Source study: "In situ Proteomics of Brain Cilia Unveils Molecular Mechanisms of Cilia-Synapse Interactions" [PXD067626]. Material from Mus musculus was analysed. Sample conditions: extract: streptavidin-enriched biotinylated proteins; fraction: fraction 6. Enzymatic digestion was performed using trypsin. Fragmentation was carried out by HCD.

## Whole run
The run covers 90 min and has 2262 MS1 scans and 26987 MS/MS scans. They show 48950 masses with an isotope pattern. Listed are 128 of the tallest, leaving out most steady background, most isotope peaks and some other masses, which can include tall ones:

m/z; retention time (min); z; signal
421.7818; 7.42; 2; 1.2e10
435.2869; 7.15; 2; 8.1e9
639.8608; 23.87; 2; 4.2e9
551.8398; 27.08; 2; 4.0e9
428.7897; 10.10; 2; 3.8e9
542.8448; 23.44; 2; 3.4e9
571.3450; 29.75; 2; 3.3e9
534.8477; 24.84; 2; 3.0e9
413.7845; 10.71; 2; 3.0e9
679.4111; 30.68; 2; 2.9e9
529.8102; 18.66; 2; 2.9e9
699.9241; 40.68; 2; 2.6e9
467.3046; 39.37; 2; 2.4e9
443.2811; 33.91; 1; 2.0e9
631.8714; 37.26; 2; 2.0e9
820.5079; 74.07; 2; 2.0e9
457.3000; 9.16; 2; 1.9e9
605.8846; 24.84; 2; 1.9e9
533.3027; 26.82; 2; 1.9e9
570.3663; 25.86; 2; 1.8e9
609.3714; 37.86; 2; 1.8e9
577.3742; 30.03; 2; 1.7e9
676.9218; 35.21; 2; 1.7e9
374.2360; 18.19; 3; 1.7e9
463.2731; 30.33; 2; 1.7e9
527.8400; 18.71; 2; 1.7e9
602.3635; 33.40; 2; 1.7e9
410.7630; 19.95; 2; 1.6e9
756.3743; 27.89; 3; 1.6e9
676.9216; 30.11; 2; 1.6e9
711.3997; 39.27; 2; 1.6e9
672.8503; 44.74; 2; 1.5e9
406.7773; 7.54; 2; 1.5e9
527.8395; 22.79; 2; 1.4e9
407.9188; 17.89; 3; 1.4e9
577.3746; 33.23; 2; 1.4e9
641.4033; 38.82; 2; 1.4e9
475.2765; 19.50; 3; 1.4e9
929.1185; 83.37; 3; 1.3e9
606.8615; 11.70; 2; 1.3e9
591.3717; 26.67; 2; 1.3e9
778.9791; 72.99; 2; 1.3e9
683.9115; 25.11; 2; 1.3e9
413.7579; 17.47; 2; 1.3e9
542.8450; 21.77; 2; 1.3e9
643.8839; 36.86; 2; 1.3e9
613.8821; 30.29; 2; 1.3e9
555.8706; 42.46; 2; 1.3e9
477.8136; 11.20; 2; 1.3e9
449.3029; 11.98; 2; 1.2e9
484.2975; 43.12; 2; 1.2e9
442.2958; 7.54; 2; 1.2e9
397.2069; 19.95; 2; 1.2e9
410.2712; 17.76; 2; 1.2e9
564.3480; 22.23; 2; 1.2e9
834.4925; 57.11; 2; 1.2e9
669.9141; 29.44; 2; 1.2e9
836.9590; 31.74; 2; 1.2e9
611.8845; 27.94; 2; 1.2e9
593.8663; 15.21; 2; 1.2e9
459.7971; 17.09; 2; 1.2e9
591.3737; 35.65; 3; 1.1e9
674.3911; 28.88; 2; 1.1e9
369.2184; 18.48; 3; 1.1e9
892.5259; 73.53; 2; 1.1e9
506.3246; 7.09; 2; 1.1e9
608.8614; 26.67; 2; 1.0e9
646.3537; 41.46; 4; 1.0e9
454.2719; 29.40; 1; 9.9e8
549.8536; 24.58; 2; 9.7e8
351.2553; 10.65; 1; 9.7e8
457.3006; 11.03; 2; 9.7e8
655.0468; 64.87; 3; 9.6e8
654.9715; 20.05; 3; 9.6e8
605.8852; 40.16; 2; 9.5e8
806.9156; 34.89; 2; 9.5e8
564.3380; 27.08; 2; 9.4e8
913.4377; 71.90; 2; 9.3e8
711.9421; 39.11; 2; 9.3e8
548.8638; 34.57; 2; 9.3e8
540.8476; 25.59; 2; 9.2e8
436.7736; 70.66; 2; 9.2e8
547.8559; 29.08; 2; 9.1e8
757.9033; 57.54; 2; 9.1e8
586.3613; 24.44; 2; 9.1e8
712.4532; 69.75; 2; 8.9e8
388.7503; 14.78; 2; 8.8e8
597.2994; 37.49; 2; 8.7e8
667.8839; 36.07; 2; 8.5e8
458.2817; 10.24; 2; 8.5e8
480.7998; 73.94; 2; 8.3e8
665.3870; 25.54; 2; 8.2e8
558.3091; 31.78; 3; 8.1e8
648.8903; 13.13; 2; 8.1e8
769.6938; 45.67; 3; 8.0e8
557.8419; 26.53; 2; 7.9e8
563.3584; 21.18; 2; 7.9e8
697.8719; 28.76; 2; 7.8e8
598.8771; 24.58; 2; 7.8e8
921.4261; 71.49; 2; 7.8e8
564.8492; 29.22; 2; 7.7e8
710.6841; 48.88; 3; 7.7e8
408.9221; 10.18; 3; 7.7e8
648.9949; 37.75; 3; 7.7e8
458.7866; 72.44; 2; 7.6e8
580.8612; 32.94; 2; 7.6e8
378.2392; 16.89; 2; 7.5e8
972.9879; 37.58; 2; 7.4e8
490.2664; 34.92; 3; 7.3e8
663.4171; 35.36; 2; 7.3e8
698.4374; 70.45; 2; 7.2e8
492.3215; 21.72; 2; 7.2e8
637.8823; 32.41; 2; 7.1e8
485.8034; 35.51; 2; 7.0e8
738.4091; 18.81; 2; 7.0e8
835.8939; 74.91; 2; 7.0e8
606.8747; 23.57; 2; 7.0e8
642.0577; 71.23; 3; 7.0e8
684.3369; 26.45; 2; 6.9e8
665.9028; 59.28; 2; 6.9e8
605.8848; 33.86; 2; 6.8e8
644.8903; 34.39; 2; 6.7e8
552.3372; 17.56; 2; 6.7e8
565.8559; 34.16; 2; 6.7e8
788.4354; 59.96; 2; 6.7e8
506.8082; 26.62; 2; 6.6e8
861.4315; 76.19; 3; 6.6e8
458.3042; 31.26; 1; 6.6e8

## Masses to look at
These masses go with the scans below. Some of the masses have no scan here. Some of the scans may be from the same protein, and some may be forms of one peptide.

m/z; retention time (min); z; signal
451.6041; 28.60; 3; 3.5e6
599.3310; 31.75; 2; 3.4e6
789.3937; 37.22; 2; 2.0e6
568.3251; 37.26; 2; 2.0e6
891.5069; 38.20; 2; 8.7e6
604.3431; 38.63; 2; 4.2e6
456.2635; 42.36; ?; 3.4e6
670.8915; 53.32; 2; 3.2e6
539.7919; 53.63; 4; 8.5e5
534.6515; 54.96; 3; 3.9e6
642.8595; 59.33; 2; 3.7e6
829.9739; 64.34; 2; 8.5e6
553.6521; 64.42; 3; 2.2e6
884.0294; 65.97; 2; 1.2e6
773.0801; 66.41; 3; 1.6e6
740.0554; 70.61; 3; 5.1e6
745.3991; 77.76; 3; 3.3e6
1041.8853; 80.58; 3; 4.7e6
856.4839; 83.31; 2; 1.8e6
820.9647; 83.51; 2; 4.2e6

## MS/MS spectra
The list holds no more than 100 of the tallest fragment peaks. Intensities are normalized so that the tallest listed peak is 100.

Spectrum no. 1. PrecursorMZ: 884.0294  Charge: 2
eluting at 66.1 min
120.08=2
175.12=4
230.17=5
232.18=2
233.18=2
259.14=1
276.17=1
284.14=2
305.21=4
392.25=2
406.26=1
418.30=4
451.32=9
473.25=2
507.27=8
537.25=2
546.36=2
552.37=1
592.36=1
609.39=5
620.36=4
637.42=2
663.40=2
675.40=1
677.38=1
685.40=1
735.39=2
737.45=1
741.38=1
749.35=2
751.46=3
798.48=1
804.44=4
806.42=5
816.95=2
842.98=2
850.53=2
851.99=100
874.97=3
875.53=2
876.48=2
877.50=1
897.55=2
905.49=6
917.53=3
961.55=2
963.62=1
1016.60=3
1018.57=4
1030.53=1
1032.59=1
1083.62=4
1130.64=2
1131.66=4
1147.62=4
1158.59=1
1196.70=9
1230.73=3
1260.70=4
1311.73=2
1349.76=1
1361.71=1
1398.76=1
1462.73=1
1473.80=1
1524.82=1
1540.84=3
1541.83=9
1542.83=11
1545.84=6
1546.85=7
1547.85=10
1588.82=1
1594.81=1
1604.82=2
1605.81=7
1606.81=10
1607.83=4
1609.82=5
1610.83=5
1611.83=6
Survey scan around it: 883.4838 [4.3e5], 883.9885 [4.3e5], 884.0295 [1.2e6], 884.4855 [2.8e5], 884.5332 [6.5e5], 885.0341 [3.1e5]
Peak identities:
305.21 → whole tag
418.30 → b_1
451.32 → y_1
546.36 → b_2
637.42 → y_3
675.40 → b_3
751.46 → y_4
804.44 → b_4
850.53 → y_5
917.53 → b_5
963.62 → y_6
1016.60 → b_6
1130.64 → b_7
1349.76 → y_9
Likeliest peptide: [TMTpro]-LQEEIVNSVK[TMTpro]
Posterior probability: 0.90

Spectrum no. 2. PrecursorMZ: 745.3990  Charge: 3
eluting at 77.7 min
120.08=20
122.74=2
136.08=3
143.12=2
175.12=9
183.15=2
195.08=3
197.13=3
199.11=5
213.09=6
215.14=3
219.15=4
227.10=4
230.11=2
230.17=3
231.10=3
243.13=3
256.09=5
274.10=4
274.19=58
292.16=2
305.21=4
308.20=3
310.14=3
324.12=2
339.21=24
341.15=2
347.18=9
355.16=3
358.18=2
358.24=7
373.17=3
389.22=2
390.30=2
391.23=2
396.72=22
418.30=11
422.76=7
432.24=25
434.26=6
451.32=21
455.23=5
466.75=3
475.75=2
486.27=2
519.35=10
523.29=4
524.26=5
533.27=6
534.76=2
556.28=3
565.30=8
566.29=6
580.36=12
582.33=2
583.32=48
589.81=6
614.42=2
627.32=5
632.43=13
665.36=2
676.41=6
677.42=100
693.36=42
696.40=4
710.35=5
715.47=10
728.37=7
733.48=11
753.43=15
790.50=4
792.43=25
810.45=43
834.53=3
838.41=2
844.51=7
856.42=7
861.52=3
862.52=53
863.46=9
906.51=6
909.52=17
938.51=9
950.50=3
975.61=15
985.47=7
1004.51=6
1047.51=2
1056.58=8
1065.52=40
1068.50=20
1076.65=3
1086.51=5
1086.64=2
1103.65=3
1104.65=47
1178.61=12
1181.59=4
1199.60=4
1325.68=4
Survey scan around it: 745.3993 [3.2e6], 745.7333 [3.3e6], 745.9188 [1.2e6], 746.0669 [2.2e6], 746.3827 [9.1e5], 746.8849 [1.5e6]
Peak identities:
120.08 → imm F
175.12 → y_1
256.09 → int(ASD-H2O)
274.10 → int(ASD)
274.19 → y_2
292.16 → y_5 2+
305.21 → whole tag
308.20 → int(IPP)
310.14 → int(PPD)
373.17 → int(VASD)
389.22 → y_3
434.26 → b_1
486.27 → y_4
565.30 → b_2
566.29 → y_5-NH3
583.32 → y_5
665.36 → a_3
693.36 → b_3
696.40 → y_6
753.43 → y_7
792.43 → b_4
810.45 → y_8
863.46 → b_5
909.52 → y_9
950.50 → b_6
1047.51 → b_7-H2O
1056.58 → y_10
1065.52 → b_7
1178.61 → b_8
1325.68 → b_9
Likeliest peptide: [TMTpro]-EMQVASDLFVGGIPPDVR
Posterior probability: 0.99

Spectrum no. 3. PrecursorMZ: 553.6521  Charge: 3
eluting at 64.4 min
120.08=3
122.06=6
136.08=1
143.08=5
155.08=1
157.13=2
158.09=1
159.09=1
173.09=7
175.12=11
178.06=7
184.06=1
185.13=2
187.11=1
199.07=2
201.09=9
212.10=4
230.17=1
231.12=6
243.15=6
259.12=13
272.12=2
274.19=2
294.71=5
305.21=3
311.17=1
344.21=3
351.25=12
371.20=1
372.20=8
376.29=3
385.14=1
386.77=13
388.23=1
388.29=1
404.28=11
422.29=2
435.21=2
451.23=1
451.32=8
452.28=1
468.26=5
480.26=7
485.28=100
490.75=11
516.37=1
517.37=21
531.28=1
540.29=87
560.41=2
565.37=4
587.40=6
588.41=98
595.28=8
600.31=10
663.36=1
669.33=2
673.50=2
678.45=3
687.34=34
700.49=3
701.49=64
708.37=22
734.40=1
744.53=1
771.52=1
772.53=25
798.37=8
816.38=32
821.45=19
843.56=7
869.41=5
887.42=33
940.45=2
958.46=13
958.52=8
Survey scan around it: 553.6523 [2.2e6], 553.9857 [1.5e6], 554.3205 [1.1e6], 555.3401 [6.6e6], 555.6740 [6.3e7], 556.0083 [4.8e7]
Peak identities:
143.08 → int(AA)
157.13 → int(LA-CO)
158.09 → y_1-NH3
173.09 → int(AE-CO)
175.12 → y_1
185.13 → int(LA)
201.09 → int(AE)
212.10 → int(PN)
243.15 → y_4 2+
272.12 → int(AAE)
274.19 → y_2
305.21 → whole tag
311.17 → int(PNV)
371.20 → y_3-NH3
376.29 → a_1
388.23 → y_3
404.28 → b_1
435.21 → y_8-H2O 2+
468.26 → y_4-NH3
485.28 → y_4
517.37 → b_2
560.41 → a_3
588.41 → b_3
600.31 → y_5
669.33 → y_6-H2O
673.50 → a_4
687.34 → y_6
701.49 → b_4
744.53 → a_5
772.53 → b_5
798.37 → y_7-H2O
816.38 → y_7
843.56 → b_6
869.41 → y_8-H2O
887.42 → y_8
940.45 → y_9-H2O
958.46 → y_9
Likeliest peptide: [TMTpro]-VLALAAESDPNVR
Posterior probability: 0.99

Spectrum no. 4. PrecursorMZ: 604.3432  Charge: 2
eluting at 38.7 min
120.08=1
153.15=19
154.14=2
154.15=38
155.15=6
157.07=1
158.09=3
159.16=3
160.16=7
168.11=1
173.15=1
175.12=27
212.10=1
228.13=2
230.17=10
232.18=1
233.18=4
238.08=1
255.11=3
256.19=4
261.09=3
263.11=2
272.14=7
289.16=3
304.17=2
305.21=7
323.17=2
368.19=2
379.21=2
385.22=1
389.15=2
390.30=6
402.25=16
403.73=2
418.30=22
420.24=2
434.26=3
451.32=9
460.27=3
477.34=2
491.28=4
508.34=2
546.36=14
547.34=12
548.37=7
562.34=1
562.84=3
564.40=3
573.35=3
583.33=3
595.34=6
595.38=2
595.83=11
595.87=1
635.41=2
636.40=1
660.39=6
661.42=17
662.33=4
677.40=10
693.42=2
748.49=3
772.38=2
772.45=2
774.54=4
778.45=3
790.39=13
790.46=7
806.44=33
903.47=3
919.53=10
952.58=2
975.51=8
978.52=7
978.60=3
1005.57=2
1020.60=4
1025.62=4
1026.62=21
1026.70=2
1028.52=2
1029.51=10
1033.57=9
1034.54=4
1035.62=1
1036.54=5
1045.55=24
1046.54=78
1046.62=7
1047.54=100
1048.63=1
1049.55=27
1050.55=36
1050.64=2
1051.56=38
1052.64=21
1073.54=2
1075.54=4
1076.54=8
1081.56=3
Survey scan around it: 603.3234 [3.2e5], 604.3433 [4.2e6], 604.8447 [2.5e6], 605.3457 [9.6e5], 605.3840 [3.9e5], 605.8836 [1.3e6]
Peak identities:
158.09 → y_1-NH3
175.12 → y_1
272.14 → y_2-NH3
289.16 → y_2
305.21 → whole tag
385.22 → y_3-NH3
389.15 → int(QME)
390.30 → a_1
402.25 → y_3
418.30 → b_1
546.36 → b_2
595.34 → precursor-H2O 2+
595.83 → precursor-NH3 2+
662.33 → y_5
677.40 → b_3
772.38 → y_6-H2O
778.45 → a_4
790.39 → y_6
806.44 → b_4
919.53 → b_5
1005.57 → a_6
1033.57 → b_6
Likeliest peptide: [TMTpro]-IQMELNR
Posterior probability: 0.99

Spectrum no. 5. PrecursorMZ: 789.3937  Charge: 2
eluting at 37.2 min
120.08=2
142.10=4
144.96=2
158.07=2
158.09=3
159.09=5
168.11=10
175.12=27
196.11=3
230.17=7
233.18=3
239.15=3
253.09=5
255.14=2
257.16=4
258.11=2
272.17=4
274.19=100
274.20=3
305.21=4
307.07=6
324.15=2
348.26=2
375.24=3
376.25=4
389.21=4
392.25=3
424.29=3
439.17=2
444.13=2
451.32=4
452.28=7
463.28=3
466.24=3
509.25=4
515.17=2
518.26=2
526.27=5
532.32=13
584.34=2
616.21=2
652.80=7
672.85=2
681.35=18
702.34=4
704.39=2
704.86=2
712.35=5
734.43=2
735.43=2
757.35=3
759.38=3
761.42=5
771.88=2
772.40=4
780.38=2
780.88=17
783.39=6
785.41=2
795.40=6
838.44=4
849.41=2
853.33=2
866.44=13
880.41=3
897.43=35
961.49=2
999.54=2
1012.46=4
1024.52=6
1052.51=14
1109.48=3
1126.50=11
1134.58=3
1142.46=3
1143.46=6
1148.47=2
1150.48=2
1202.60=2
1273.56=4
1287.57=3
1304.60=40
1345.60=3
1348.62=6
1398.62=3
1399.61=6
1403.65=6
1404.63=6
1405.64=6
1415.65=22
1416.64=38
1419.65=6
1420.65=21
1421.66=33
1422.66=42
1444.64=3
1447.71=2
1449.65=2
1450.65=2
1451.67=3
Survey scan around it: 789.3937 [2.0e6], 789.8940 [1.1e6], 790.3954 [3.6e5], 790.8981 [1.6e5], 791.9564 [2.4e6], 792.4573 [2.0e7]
Peak identities:
120.08 → imm F
158.09 → y_1-NH3
159.09 → imm W
175.12 → y_1
253.09 → int(HD)
257.16 → y_2-NH3
274.19 → y_2
305.21 → whole tag
324.15 → int(WH)
389.21 → y_3
424.29 → a_1
439.17 → int(WHD)
452.28 → b_1
509.25 → y_4-NH3
526.27 → y_4
652.80 → b_8 2+
681.35 → b_3
702.34 → b_9 2+
712.35 → y_5
780.38 → precursor-H2O 2+
780.88 → precursor-NH3 2+
783.39 → y_6
795.40 → b_4
838.44 → a_5
849.41 → b_5-NH3
866.44 → b_5
880.41 → y_7-NH3
897.43 → y_7
1012.46 → y_8
1024.52 → a_6
1052.51 → b_6
1109.48 → y_9-NH3
1126.50 → y_9
1287.57 → b_8-NH3
1304.60 → b_8
Likeliest peptide: [TMTpro]-FNDNAWHDVR
Posterior probability: 0.99

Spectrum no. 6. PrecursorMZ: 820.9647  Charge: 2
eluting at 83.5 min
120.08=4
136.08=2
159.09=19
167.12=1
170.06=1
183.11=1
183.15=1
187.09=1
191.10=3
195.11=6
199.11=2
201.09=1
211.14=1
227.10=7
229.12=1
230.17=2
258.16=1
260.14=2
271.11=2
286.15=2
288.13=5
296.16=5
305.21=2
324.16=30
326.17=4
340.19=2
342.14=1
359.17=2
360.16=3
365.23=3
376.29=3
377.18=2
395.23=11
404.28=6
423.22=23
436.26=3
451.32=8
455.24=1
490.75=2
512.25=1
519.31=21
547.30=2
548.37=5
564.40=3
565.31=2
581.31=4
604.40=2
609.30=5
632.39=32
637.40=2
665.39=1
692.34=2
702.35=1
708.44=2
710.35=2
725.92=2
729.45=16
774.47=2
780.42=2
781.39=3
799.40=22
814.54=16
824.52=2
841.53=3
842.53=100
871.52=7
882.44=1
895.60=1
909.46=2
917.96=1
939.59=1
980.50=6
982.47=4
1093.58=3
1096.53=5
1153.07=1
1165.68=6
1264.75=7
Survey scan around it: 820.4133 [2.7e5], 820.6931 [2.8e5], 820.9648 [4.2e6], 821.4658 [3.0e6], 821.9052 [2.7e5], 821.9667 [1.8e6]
Peak identities:
159.09 → imm W
167.12 → int(PP-CO)
183.15 → int(LP-CO)
191.10 → y_2
195.11 → int(PP)
199.11 → int(PE-CO)
211.14 → int(LP)
227.10 → int(PE)
229.12 → int(DL)
258.16 → int(VW-CO)
260.14 → int(WT-CO)
286.15 → int(VW)
288.13 → int(WT)
305.21 → whole tag
324.16 → int(PPE)
326.17 → int(DLP)
359.17 → y_3-H2O
376.29 → a_1
377.18 → y_3
404.28 → b_1
423.22 → int(PPEV)
512.25 → int(PEVW)
519.31 → b_2
604.40 → a_3
609.30 → int(PPEVW)
632.39 → b_3
702.35 → y_6
710.35 → int(PPEVWT)
729.45 → b_4
781.39 → y_7-H2O
799.40 → y_7
814.54 → a_5
824.52 → b_5-H2O
842.53 → b_5
939.59 → b_6
1165.68 → b_8
1264.75 → b_9
Likeliest peptide: [TMTpro]-VDLPLPPEVWTA
Posterior probability: 0.99

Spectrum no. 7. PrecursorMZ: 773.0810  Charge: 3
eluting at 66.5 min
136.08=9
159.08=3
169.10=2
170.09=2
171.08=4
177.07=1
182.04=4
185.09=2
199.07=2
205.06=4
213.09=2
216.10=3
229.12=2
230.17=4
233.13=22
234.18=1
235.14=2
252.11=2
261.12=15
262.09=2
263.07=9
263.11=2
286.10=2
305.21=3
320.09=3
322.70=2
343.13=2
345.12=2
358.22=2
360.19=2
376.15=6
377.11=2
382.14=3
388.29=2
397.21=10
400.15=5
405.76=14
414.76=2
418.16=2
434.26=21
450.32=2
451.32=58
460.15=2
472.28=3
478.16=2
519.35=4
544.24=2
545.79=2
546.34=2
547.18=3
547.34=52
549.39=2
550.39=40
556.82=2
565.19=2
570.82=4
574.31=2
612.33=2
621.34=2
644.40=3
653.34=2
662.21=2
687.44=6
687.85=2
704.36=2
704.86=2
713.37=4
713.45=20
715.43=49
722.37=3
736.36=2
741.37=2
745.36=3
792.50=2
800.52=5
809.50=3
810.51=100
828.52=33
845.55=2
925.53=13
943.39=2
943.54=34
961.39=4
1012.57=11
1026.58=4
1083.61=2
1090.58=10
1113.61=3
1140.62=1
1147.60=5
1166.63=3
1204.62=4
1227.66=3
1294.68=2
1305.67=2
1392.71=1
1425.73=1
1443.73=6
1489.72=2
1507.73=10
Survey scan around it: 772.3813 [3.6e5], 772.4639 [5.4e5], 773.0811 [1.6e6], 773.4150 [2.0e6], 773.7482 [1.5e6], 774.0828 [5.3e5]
Peak identities:
136.08 → imm Y
159.08 → int(GT)
169.10 → int(PA)
177.07 → int(M[Oxidation]G-CO)
185.09 → int(DP-CO)
205.06 → int(M[Oxidation]G)
213.09 → int(DP)
216.10 → int(GGT)
229.12 → int(LD)
233.13 → int(PY-CO)
261.12 → int(PY)
262.09 → int(M[Oxidation]GG)
263.07 → int(DM[Oxidation])
305.21 → whole tag
320.09 → int(DM[Oxidation]G)
360.19 → int(PYV)
376.15 → int(LDM[Oxidation])
377.11 → int(DM[Oxidation]GG)
397.21 → int(PALD)
405.76 → y_4 2+
434.26 → b_1
451.32 → y_1
519.35 → a_2
544.24 → int(PALDM[Oxidation])
547.34 → b_2
550.39 → y_2
644.40 → b_3
687.44 → a_4
687.85 → y_10 2+
713.45 → y_3
715.43 → b_4
736.36 → y_11-H2O 2+
745.36 → y_11 2+
792.50 → y_4-H2O
800.52 → a_5
810.51 → y_4
828.52 → b_5
925.53 → y_5
943.54 → b_6
1012.57 → y_6
1026.58 → b_7-CH4SO
1083.61 → b_8-CH4SO
1090.58 → b_7
1113.61 → y_7
1140.62 → b_9-CH4SO
1147.60 → b_8
1204.62 → b_9
1227.66 → y_9
1305.67 → b_10
1392.71 → b_11
1425.73 → y_11-CH4SO
1443.73 → b_12-CH4SO
1489.72 → y_11
1507.73 → b_12
Likeliest peptide: [TMTpro]-ELPALDM[Oxidation]GGTSDPYVK[TMTpro]
Posterior probability: 0.99

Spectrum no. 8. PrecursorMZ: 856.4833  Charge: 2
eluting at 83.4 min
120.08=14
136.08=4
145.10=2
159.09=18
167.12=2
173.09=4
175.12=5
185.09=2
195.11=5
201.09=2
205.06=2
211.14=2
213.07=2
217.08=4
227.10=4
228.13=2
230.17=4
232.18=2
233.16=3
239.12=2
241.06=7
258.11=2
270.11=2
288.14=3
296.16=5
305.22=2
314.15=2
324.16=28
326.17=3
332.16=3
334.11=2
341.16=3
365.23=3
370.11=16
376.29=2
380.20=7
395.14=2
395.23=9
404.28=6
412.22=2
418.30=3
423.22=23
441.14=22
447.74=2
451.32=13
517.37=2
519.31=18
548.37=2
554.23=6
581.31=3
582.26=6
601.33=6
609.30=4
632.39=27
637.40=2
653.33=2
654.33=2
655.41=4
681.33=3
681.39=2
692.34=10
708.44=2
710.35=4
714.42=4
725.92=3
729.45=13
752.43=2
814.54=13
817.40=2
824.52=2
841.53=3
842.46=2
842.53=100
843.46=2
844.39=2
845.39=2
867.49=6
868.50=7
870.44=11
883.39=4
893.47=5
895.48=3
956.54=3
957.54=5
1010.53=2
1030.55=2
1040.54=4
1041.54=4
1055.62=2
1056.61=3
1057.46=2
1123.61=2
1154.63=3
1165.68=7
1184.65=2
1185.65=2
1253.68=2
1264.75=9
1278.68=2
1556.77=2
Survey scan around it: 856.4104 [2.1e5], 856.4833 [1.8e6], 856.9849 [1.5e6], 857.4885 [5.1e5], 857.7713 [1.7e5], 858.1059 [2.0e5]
Relative to scan 6, the neutral mass is about 71.04 Da heavier. Shared peaks include scan 6's b_1, b_2, b_3, b_4, b_5, b_8 and b_9. Shifted by that mass: scan 6's y_7 to 870.44 (y_8 here).
Peak identities:
159.09 → imm W
305.22 → whole tag
324.16 → int(PPE)
326.17 → int(DLP)
376.29 → a_1
404.28 → b_1
423.22 → int(PPEV)
519.31 → b_2
609.30 → int(PPEVW)
632.39 → b_3
710.35 → int(PPEVWT)
729.45 → b_4
814.54 → a_5
824.52 → b_5-H2O
842.53 → b_5
870.44 → y_8
1165.68 → b_8
1264.75 → b_9
Likeliest peptide: [TMTpro]-VDLPLPPEVWTAA
Posterior probability: 0.99

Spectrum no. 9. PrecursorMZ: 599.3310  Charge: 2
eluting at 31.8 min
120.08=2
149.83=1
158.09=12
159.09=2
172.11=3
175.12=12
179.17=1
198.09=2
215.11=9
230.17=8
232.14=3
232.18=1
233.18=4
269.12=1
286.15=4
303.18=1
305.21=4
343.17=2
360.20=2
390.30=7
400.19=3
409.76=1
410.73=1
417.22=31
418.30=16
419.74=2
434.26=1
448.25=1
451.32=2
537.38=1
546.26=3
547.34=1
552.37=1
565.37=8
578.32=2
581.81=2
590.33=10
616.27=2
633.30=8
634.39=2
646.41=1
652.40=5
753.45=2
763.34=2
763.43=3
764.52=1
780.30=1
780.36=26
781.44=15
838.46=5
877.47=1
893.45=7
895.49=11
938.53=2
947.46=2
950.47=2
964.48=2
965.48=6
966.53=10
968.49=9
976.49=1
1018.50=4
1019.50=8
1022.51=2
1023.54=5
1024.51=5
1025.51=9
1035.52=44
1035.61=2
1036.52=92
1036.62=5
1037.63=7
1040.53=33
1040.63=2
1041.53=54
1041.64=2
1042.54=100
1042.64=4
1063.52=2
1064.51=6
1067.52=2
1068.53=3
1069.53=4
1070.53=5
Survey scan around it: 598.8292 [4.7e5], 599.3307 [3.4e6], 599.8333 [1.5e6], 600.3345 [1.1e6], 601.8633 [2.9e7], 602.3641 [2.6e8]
Peak identities:
120.08 → imm F
158.09 → y_1-NH3
175.12 → y_1
215.11 → y_2-NH3
232.14 → y_2
286.15 → y_3-NH3
303.18 → y_3
305.21 → whole tag
343.17 → y_4-NH3
360.20 → y_4
390.30 → a_1
400.19 → y_5-NH3
417.22 → y_5
418.30 → b_1
537.38 → a_2
546.26 → y_6
565.37 → b_2
590.33 → precursor-H2O 2+
616.27 → y_7-NH3
633.30 → y_7
634.39 → b_3-H2O
652.40 → b_3
753.45 → a_4
763.34 → y_8-NH3
763.43 → b_4-H2O
780.36 → y_8
781.44 → b_4
838.46 → b_5
877.47 → b_6-H2O
895.49 → b_6
938.53 → a_7
966.53 → b_7
1023.54 → b_8
Likeliest peptide: [TMTpro]-LFSEGGAGR
Posterior probability: 0.99

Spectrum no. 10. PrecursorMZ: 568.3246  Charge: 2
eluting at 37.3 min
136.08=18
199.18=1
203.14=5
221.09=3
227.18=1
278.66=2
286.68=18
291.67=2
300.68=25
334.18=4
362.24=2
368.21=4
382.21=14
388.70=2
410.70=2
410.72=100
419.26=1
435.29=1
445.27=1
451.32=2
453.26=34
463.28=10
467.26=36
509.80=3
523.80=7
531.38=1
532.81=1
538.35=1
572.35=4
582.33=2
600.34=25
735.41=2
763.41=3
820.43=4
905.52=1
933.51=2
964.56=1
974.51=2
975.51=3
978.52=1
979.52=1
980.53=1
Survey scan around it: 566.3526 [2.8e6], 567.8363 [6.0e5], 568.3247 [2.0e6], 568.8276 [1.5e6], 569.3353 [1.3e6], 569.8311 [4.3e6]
Peak identities:
136.08 → imm Y
199.18 → int(LL-CO)
203.14 → y_2
221.09 → int(YG)
227.18 → int(LL)
334.18 → int(YGL)
362.24 → b_1
382.21 → b_4 2+
410.72 → b_5 2+
435.29 → a_2
445.27 → b_2-H2O
463.28 → b_2
467.26 → b_6 2+
523.80 → b_7 2+
572.35 → a_3
582.33 → b_3-H2O
600.34 → b_3
735.41 → a_4
763.41 → b_4
820.43 → b_5
905.52 → a_6
933.51 → b_6
Likeliest peptide: [TMTpro]-GTHYGLLA
Posterior probability: 0.99

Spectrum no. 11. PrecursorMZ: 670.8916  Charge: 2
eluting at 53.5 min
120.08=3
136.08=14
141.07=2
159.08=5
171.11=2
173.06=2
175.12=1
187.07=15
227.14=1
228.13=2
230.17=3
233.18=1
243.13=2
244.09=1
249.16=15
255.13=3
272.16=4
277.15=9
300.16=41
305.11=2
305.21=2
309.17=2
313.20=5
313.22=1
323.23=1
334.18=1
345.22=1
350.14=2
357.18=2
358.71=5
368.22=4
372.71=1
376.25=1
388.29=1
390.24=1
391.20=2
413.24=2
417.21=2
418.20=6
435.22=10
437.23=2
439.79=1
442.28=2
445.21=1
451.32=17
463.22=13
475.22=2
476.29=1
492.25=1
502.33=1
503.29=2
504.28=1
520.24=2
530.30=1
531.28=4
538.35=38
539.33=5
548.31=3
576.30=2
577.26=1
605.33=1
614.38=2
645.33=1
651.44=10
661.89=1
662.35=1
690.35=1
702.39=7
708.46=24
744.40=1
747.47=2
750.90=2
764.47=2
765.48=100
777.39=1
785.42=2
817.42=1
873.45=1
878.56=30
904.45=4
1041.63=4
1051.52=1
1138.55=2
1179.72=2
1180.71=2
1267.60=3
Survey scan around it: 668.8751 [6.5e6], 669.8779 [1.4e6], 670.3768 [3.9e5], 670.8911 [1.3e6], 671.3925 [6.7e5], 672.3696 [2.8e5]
Peak identities:
136.08 → imm Y
159.08 → a_2
171.11 → int(IG)
187.07 → b_2
228.13 → int(IGG)
243.13 → int(EL)
249.16 → int(LY-CO)
272.16 → a_3
277.15 → int(LY)
300.16 → b_3
305.21 → whole tag
334.18 → int(YIG)
390.24 → int(LYI)
391.20 → int(YIGG)
435.22 → a_4
439.79 → y_6 2+
445.21 → b_4-H2O
451.32 → y_1
463.22 → b_4
538.35 → y_2
548.31 → a_5
576.30 → b_5
651.44 → y_3
661.89 → precursor-H2O 2+
662.35 → a_7
690.35 → b_7
708.46 → y_4
747.47 → y_5-H2O
765.48 → y_5
785.42 → b_8-H2O
878.56 → y_6
1041.63 → y_7
Likeliest peptide: GELYIGGLSK[TMTpro]
Posterior probability: 0.99

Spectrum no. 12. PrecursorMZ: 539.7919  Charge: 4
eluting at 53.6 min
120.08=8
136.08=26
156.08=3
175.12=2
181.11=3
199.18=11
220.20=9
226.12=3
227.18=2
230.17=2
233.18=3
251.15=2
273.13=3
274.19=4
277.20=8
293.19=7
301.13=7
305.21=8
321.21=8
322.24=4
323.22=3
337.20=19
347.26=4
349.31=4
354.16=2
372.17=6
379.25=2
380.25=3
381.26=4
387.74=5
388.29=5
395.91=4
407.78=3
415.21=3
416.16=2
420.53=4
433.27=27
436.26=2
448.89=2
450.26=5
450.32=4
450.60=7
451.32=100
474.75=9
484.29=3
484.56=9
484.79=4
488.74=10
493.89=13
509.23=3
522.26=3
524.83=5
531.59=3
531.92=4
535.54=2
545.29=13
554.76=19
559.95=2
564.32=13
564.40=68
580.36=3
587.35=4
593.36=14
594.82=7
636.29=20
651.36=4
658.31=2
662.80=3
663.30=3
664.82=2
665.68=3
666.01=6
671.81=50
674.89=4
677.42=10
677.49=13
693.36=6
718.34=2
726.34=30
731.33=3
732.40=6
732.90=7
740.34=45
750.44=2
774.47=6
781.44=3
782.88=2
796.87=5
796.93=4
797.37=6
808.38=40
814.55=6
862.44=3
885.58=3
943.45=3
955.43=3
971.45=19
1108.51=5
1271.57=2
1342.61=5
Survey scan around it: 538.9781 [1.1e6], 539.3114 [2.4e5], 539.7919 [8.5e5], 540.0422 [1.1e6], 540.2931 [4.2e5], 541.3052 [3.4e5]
Peak identities:
136.08 → imm Y
199.18 → int(LI-CO)
227.18 → int(LI)
251.15 → int(HL)
273.13 → int(YH-CO)
274.19 → y_2-NH3 2+
301.13 → int(YH)
305.21 → whole tag
372.17 → int(HYA)
395.91 → y_7 3+
407.78 → y_4 2+
416.16 → int(DYH)
433.27 → b_1
450.26 → y_8 3+
450.60 → y_8 3+ isotope
451.32 → y_1
493.89 → b_9 3+
509.23 → int(HYAH)
524.83 → y_6 2+
531.59 → b_10 3+
531.92 → b_10 3+ isotope
535.54 → precursor-NH3 4+
554.76 → b_6 2+
564.32 → b_2
564.40 → y_2
593.36 → y_7 2+
636.29 → b_7 2+
662.80 → b_8-H2O 2+
663.30 → b_8-NH3 2+
671.81 → b_8 2+
674.89 → y_8 2+
677.49 → y_3
693.36 → b_3
731.33 → b_9-H2O 2+
732.40 → y_9 2+
732.90 → y_9 2+ isotope
740.34 → b_9 2+
796.93 → y_10 2+
808.38 → b_4
814.55 → y_4
862.44 → y_11 2+
885.58 → y_5
943.45 → a_5
971.45 → b_5
1108.51 → b_6
1271.57 → b_7
1342.61 → b_8
Likeliest peptide: [TMTpro]-QMEDYHYAHLIK[TMTpro]
Posterior probability: 0.99

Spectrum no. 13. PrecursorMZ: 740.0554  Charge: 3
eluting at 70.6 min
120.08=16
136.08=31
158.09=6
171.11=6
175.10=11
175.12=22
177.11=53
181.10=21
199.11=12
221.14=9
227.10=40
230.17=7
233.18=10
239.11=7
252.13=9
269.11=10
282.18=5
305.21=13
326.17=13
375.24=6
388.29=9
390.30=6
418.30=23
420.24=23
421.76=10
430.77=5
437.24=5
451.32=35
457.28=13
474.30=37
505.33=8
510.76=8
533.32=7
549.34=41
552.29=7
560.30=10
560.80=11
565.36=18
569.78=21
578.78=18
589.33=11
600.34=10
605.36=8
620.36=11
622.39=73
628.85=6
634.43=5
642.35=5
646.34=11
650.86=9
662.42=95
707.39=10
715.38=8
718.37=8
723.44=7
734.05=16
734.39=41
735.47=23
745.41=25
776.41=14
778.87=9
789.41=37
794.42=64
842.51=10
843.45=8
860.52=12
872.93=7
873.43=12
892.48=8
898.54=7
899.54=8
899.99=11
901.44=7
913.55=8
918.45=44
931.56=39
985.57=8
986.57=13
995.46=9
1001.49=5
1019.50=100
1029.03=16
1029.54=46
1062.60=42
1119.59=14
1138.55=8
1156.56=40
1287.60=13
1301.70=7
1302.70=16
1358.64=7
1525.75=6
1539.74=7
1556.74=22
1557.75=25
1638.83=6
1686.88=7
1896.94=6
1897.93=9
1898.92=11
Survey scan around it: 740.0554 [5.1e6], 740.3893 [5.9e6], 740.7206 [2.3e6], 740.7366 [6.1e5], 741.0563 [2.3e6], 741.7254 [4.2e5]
Peak identities:
158.09 → y_1-NH3
171.11 → int(PT-CO)
175.12 → y_1
181.10 → int(PT-H2O)
199.11 → int(PT)
239.11 → int(HT)
269.11 → int(MH)
305.21 → whole tag
375.24 → y_3
390.30 → a_1
418.30 → b_1
457.28 → y_4-NH3
474.30 → y_4
549.34 → b_2
569.78 → y_10-H2O 2+
578.78 → y_10 2+
589.33 → y_5
600.34 → b_8 2+
634.43 → a_3
650.86 → b_9 2+
662.42 → b_3
715.38 → b_10 2+
718.37 → y_6
734.05 → precursor-H2O 3+
734.39 → precursor-H2O 3+ isotope
778.87 → y_14 2+
789.41 → y_7
842.51 → b_5-H2O
860.52 → b_5
872.93 → b_13 2+
873.43 → b_13 2+ isotope
913.55 → b_6-H2O
918.45 → y_8
931.56 → b_6
1001.49 → y_9-H2O
1019.50 → y_9
1062.60 → b_7
1138.55 → y_10-H2O
1156.56 → y_10
1287.60 → y_11
1358.64 → y_12
1556.74 → y_14
1557.75 → y_14 isotope
Likeliest peptide: [TMTpro]-IMLPTAMHTEAEDVSLR
Posterior probability: 0.99

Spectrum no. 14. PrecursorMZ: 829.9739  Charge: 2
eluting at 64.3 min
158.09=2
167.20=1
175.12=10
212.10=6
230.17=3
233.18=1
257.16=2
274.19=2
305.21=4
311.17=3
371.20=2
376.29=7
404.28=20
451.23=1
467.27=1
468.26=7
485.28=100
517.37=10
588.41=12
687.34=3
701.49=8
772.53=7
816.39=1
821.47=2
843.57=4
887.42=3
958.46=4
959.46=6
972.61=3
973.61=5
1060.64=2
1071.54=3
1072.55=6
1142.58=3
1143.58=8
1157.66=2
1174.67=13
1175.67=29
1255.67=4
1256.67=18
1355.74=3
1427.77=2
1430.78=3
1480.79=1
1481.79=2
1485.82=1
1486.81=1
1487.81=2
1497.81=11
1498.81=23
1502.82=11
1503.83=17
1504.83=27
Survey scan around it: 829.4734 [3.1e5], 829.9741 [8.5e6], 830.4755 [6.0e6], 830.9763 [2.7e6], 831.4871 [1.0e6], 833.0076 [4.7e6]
Same neutral mass as scan 3, at another charge and at about the same time. The peaks in common include scan 3's b_6, y_1, y_2, y_4, y_6, y_7, y_8 and y_9.
Peak identities:
158.09 → y_1-NH3
175.12 → y_1
212.10 → int(PN)
257.16 → y_2-NH3
274.19 → y_2
305.21 → whole tag
311.17 → int(PNV)
371.20 → y_3-NH3
376.29 → a_1
404.28 → b_1
467.27 → y_4-H2O
468.26 → y_4-NH3
485.28 → y_4
517.37 → b_2
588.41 → b_3
687.34 → y_6
701.49 → b_4
772.53 → b_5
816.39 → y_7
843.57 → b_6
887.42 → y_8
958.46 → y_9
972.61 → b_7
1071.54 → y_10
1142.58 → y_11
1174.67 → b_9
1255.67 → y_12
Likeliest peptide: [TMTpro]-VLALAAESDPNVR
Posterior probability: 0.99

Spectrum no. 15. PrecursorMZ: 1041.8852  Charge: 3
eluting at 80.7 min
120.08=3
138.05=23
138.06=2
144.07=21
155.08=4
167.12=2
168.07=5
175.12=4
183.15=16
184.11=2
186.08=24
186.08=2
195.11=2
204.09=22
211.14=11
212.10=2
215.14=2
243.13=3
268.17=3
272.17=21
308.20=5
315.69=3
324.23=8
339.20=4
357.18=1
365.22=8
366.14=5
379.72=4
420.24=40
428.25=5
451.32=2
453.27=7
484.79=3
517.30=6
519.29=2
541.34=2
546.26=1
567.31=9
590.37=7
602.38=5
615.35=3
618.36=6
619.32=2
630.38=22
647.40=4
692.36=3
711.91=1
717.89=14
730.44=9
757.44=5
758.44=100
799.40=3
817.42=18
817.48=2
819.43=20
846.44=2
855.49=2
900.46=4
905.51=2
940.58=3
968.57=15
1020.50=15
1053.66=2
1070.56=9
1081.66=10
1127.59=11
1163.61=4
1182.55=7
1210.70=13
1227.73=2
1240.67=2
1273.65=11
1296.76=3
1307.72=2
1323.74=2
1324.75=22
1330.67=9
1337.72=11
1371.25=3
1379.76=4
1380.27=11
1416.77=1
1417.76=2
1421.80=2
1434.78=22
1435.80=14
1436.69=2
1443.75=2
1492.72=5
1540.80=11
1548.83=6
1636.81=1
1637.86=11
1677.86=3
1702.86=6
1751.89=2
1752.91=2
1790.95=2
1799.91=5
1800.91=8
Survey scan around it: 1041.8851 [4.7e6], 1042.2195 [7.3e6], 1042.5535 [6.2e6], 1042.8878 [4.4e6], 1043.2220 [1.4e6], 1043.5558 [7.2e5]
Peak identities:
120.08 → imm F
138.05 → HexNAc fragment
144.07 → HexNAc fragment
155.08 → int(GP)
167.12 → int(PP-CO)
168.07 → HexNAc-2H2O
175.12 → y_1
183.15 → int(PL-CO)
184.11 → int(NP-CO)
186.08 → HexNAc-H2O
195.11 → int(PP)
204.09 → HexNAc
211.14 → int(PL)
212.10 → int(NP)
215.14 → int(LE-CO)
243.13 → int(LE)
268.17 → int(PLG)
272.17 → y_2
308.20 → int(PPL)
324.23 → int(PLL)
339.20 → int(PLQ)
357.18 → int(LEN)
365.22 → int(PPLG)
366.14 → HexHexNAc
420.24 → b_1
453.27 → int(PLLE)
517.30 → b_2
519.29 → int(PPLGPG)
546.26 → int(PTAFE)
567.31 → int(PLLEN)
602.38 → a_3
619.32 → y_5
630.38 → b_3
717.89 → y_14 2+
730.44 → a_4
758.44 → b_4
799.40 → y_7-H2O
817.42 → y_7
855.49 → b_5
940.58 → a_6
968.57 → b_6
1053.66 → a_7
1070.56 → y_10
1081.66 → b_7
1127.59 → y_11
1210.70 → b_8
1240.67 → y_12
1296.76 → a_9
1307.72 → b_9-NH3
1324.75 → b_9
1337.72 → y_13
1379.76 → Y0 2+
1380.27 → Y0 2+ isotope
1416.77 → y_14-H2O
1417.76 → y_14-NH3
1421.80 → b_10
1434.78 → y_14
1548.83 → y_15
1677.86 → y_16
1790.95 → y_17
Likeliest peptide: [TMTpro]-DPLQPLLENPPLGPGVPT[Glycan:O-HexNAc1Hex1]AFEPR
Posterior probability: 0.90

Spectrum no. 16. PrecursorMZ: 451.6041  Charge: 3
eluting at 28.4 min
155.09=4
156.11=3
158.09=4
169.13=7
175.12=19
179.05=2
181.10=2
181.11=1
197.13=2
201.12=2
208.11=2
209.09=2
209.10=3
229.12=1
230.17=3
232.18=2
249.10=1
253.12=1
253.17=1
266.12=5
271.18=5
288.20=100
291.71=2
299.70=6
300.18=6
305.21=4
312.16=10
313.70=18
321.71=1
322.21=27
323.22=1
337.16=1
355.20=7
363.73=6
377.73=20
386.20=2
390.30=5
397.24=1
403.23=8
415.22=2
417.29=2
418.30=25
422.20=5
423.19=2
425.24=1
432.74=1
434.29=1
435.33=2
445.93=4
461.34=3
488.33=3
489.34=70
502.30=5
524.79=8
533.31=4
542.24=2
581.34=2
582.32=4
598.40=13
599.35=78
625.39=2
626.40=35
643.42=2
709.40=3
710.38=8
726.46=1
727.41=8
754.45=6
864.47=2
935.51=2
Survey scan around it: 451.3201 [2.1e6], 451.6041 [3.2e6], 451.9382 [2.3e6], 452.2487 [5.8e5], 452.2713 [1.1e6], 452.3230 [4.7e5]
Peak identities:
158.09 → y_1-NH3
169.13 → int(PV-CO)
175.12 → y_1
181.11 → int(AH-CO)
197.13 → int(PV)
201.12 → int(DL-CO)
209.10 → int(AH)
229.12 → int(DL)
266.12 → int(HQ)
271.18 → y_2-NH3
288.20 → y_2
300.18 → y_5 2+
305.21 → whole tag
312.16 → int(PVD)
313.70 → b_3 2+
337.16 → int(AHQ)
355.20 → y_6-H2O 2+
377.73 → b_4 2+
386.20 → y_3-NH3
390.30 → a_1
403.23 → y_3
418.30 → b_1
425.24 → int(PVDL)
432.74 → y_7 2+
445.93 → precursor-NH3 3+
461.34 → a_2
489.34 → b_2
502.30 → y_4
524.79 → b_7-NH3 2+
533.31 → b_7 2+
581.34 → y_5-H2O
582.32 → y_5-NH3
598.40 → a_3
599.35 → y_5
626.40 → b_3
709.40 → y_6-H2O
710.38 → y_6-NH3
726.46 → a_4
727.41 → y_6
754.45 → b_4
864.47 → y_7
935.51 → y_8
Likeliest peptide: [TMTpro]-LAHQPVDLR
Posterior probability: 0.99

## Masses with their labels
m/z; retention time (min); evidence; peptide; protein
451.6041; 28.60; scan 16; [TMTpro]-LAHQPVDLR; Atg2b
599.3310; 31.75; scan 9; [TMTpro]-LFSEGGAGR; Nrxn2
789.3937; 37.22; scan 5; [TMTpro]-FNDNAWHDVR; Nrxn2
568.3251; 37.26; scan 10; [TMTpro]-GTHYGLLA; Abcb7
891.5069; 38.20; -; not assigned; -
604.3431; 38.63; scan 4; [TMTpro]-IQMELNR; Atg2b
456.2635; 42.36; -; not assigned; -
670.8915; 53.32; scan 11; GELYIGGLSK[TMTpro]; Nrxn2
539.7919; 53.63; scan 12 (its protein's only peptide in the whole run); [TMTpro]-QMEDYHYAHLIK[TMTpro]; Dock1 (rests on one peptide)
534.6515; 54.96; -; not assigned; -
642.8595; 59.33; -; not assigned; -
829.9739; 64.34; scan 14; [TMTpro]-VLALAAESDPNVR; Nrxn2
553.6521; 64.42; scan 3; [TMTpro]-VLALAAESDPNVR; Nrxn2
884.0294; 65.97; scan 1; [TMTpro]-LQEEIVNSVK[TMTpro]; Abcb7
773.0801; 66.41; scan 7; [TMTpro]-ELPALDM[Oxidation]GGTSDPYVK[TMTpro]; Syt1 (or a close relative)
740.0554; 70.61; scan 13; [TMTpro]-IMLPTAMHTEAEDVSLR; Nrxn2
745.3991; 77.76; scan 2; [TMTpro]-EMQVASDLFVGGIPPDVR; Nrxn2
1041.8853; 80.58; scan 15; [TMTpro]-DPLQPLLENPPLGPGVPT[Glycan:O-HexNAc1Hex1]AFEPR; Nrxn2
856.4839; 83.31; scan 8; [TMTpro]-VDLPLPPEVWTAA; Nrxn2
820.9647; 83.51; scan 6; [TMTpro]-VDLPLPPEVWTA; Nrxn2

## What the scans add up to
- Scans 1 and 10: 2 peptides of Iron-sulfur clusters transporter ABCB7, mitochondrial (Abcb7, Q61102). These scans cover residues 688-695 and 736-745 of its 752 residues.
- Scans 2, 3, 5, 6, 8, 9, 11, 13, 14 and 15: 9 peptides of Neurexin-2 (Nrxn2, E9Q7X7). These scans cover residues 143-160, 264-272, 368-377, 637-649, 743-759, 1037-1046, 1320-1332 and 1567-1589 of its 1710 residues.
- Scans 4 and 16: 2 peptides of Autophagy-related protein 2 homolog B (Atg2b, Q80XK6). These scans cover residues 366-372 and 1979-1987 of its 2075 residues.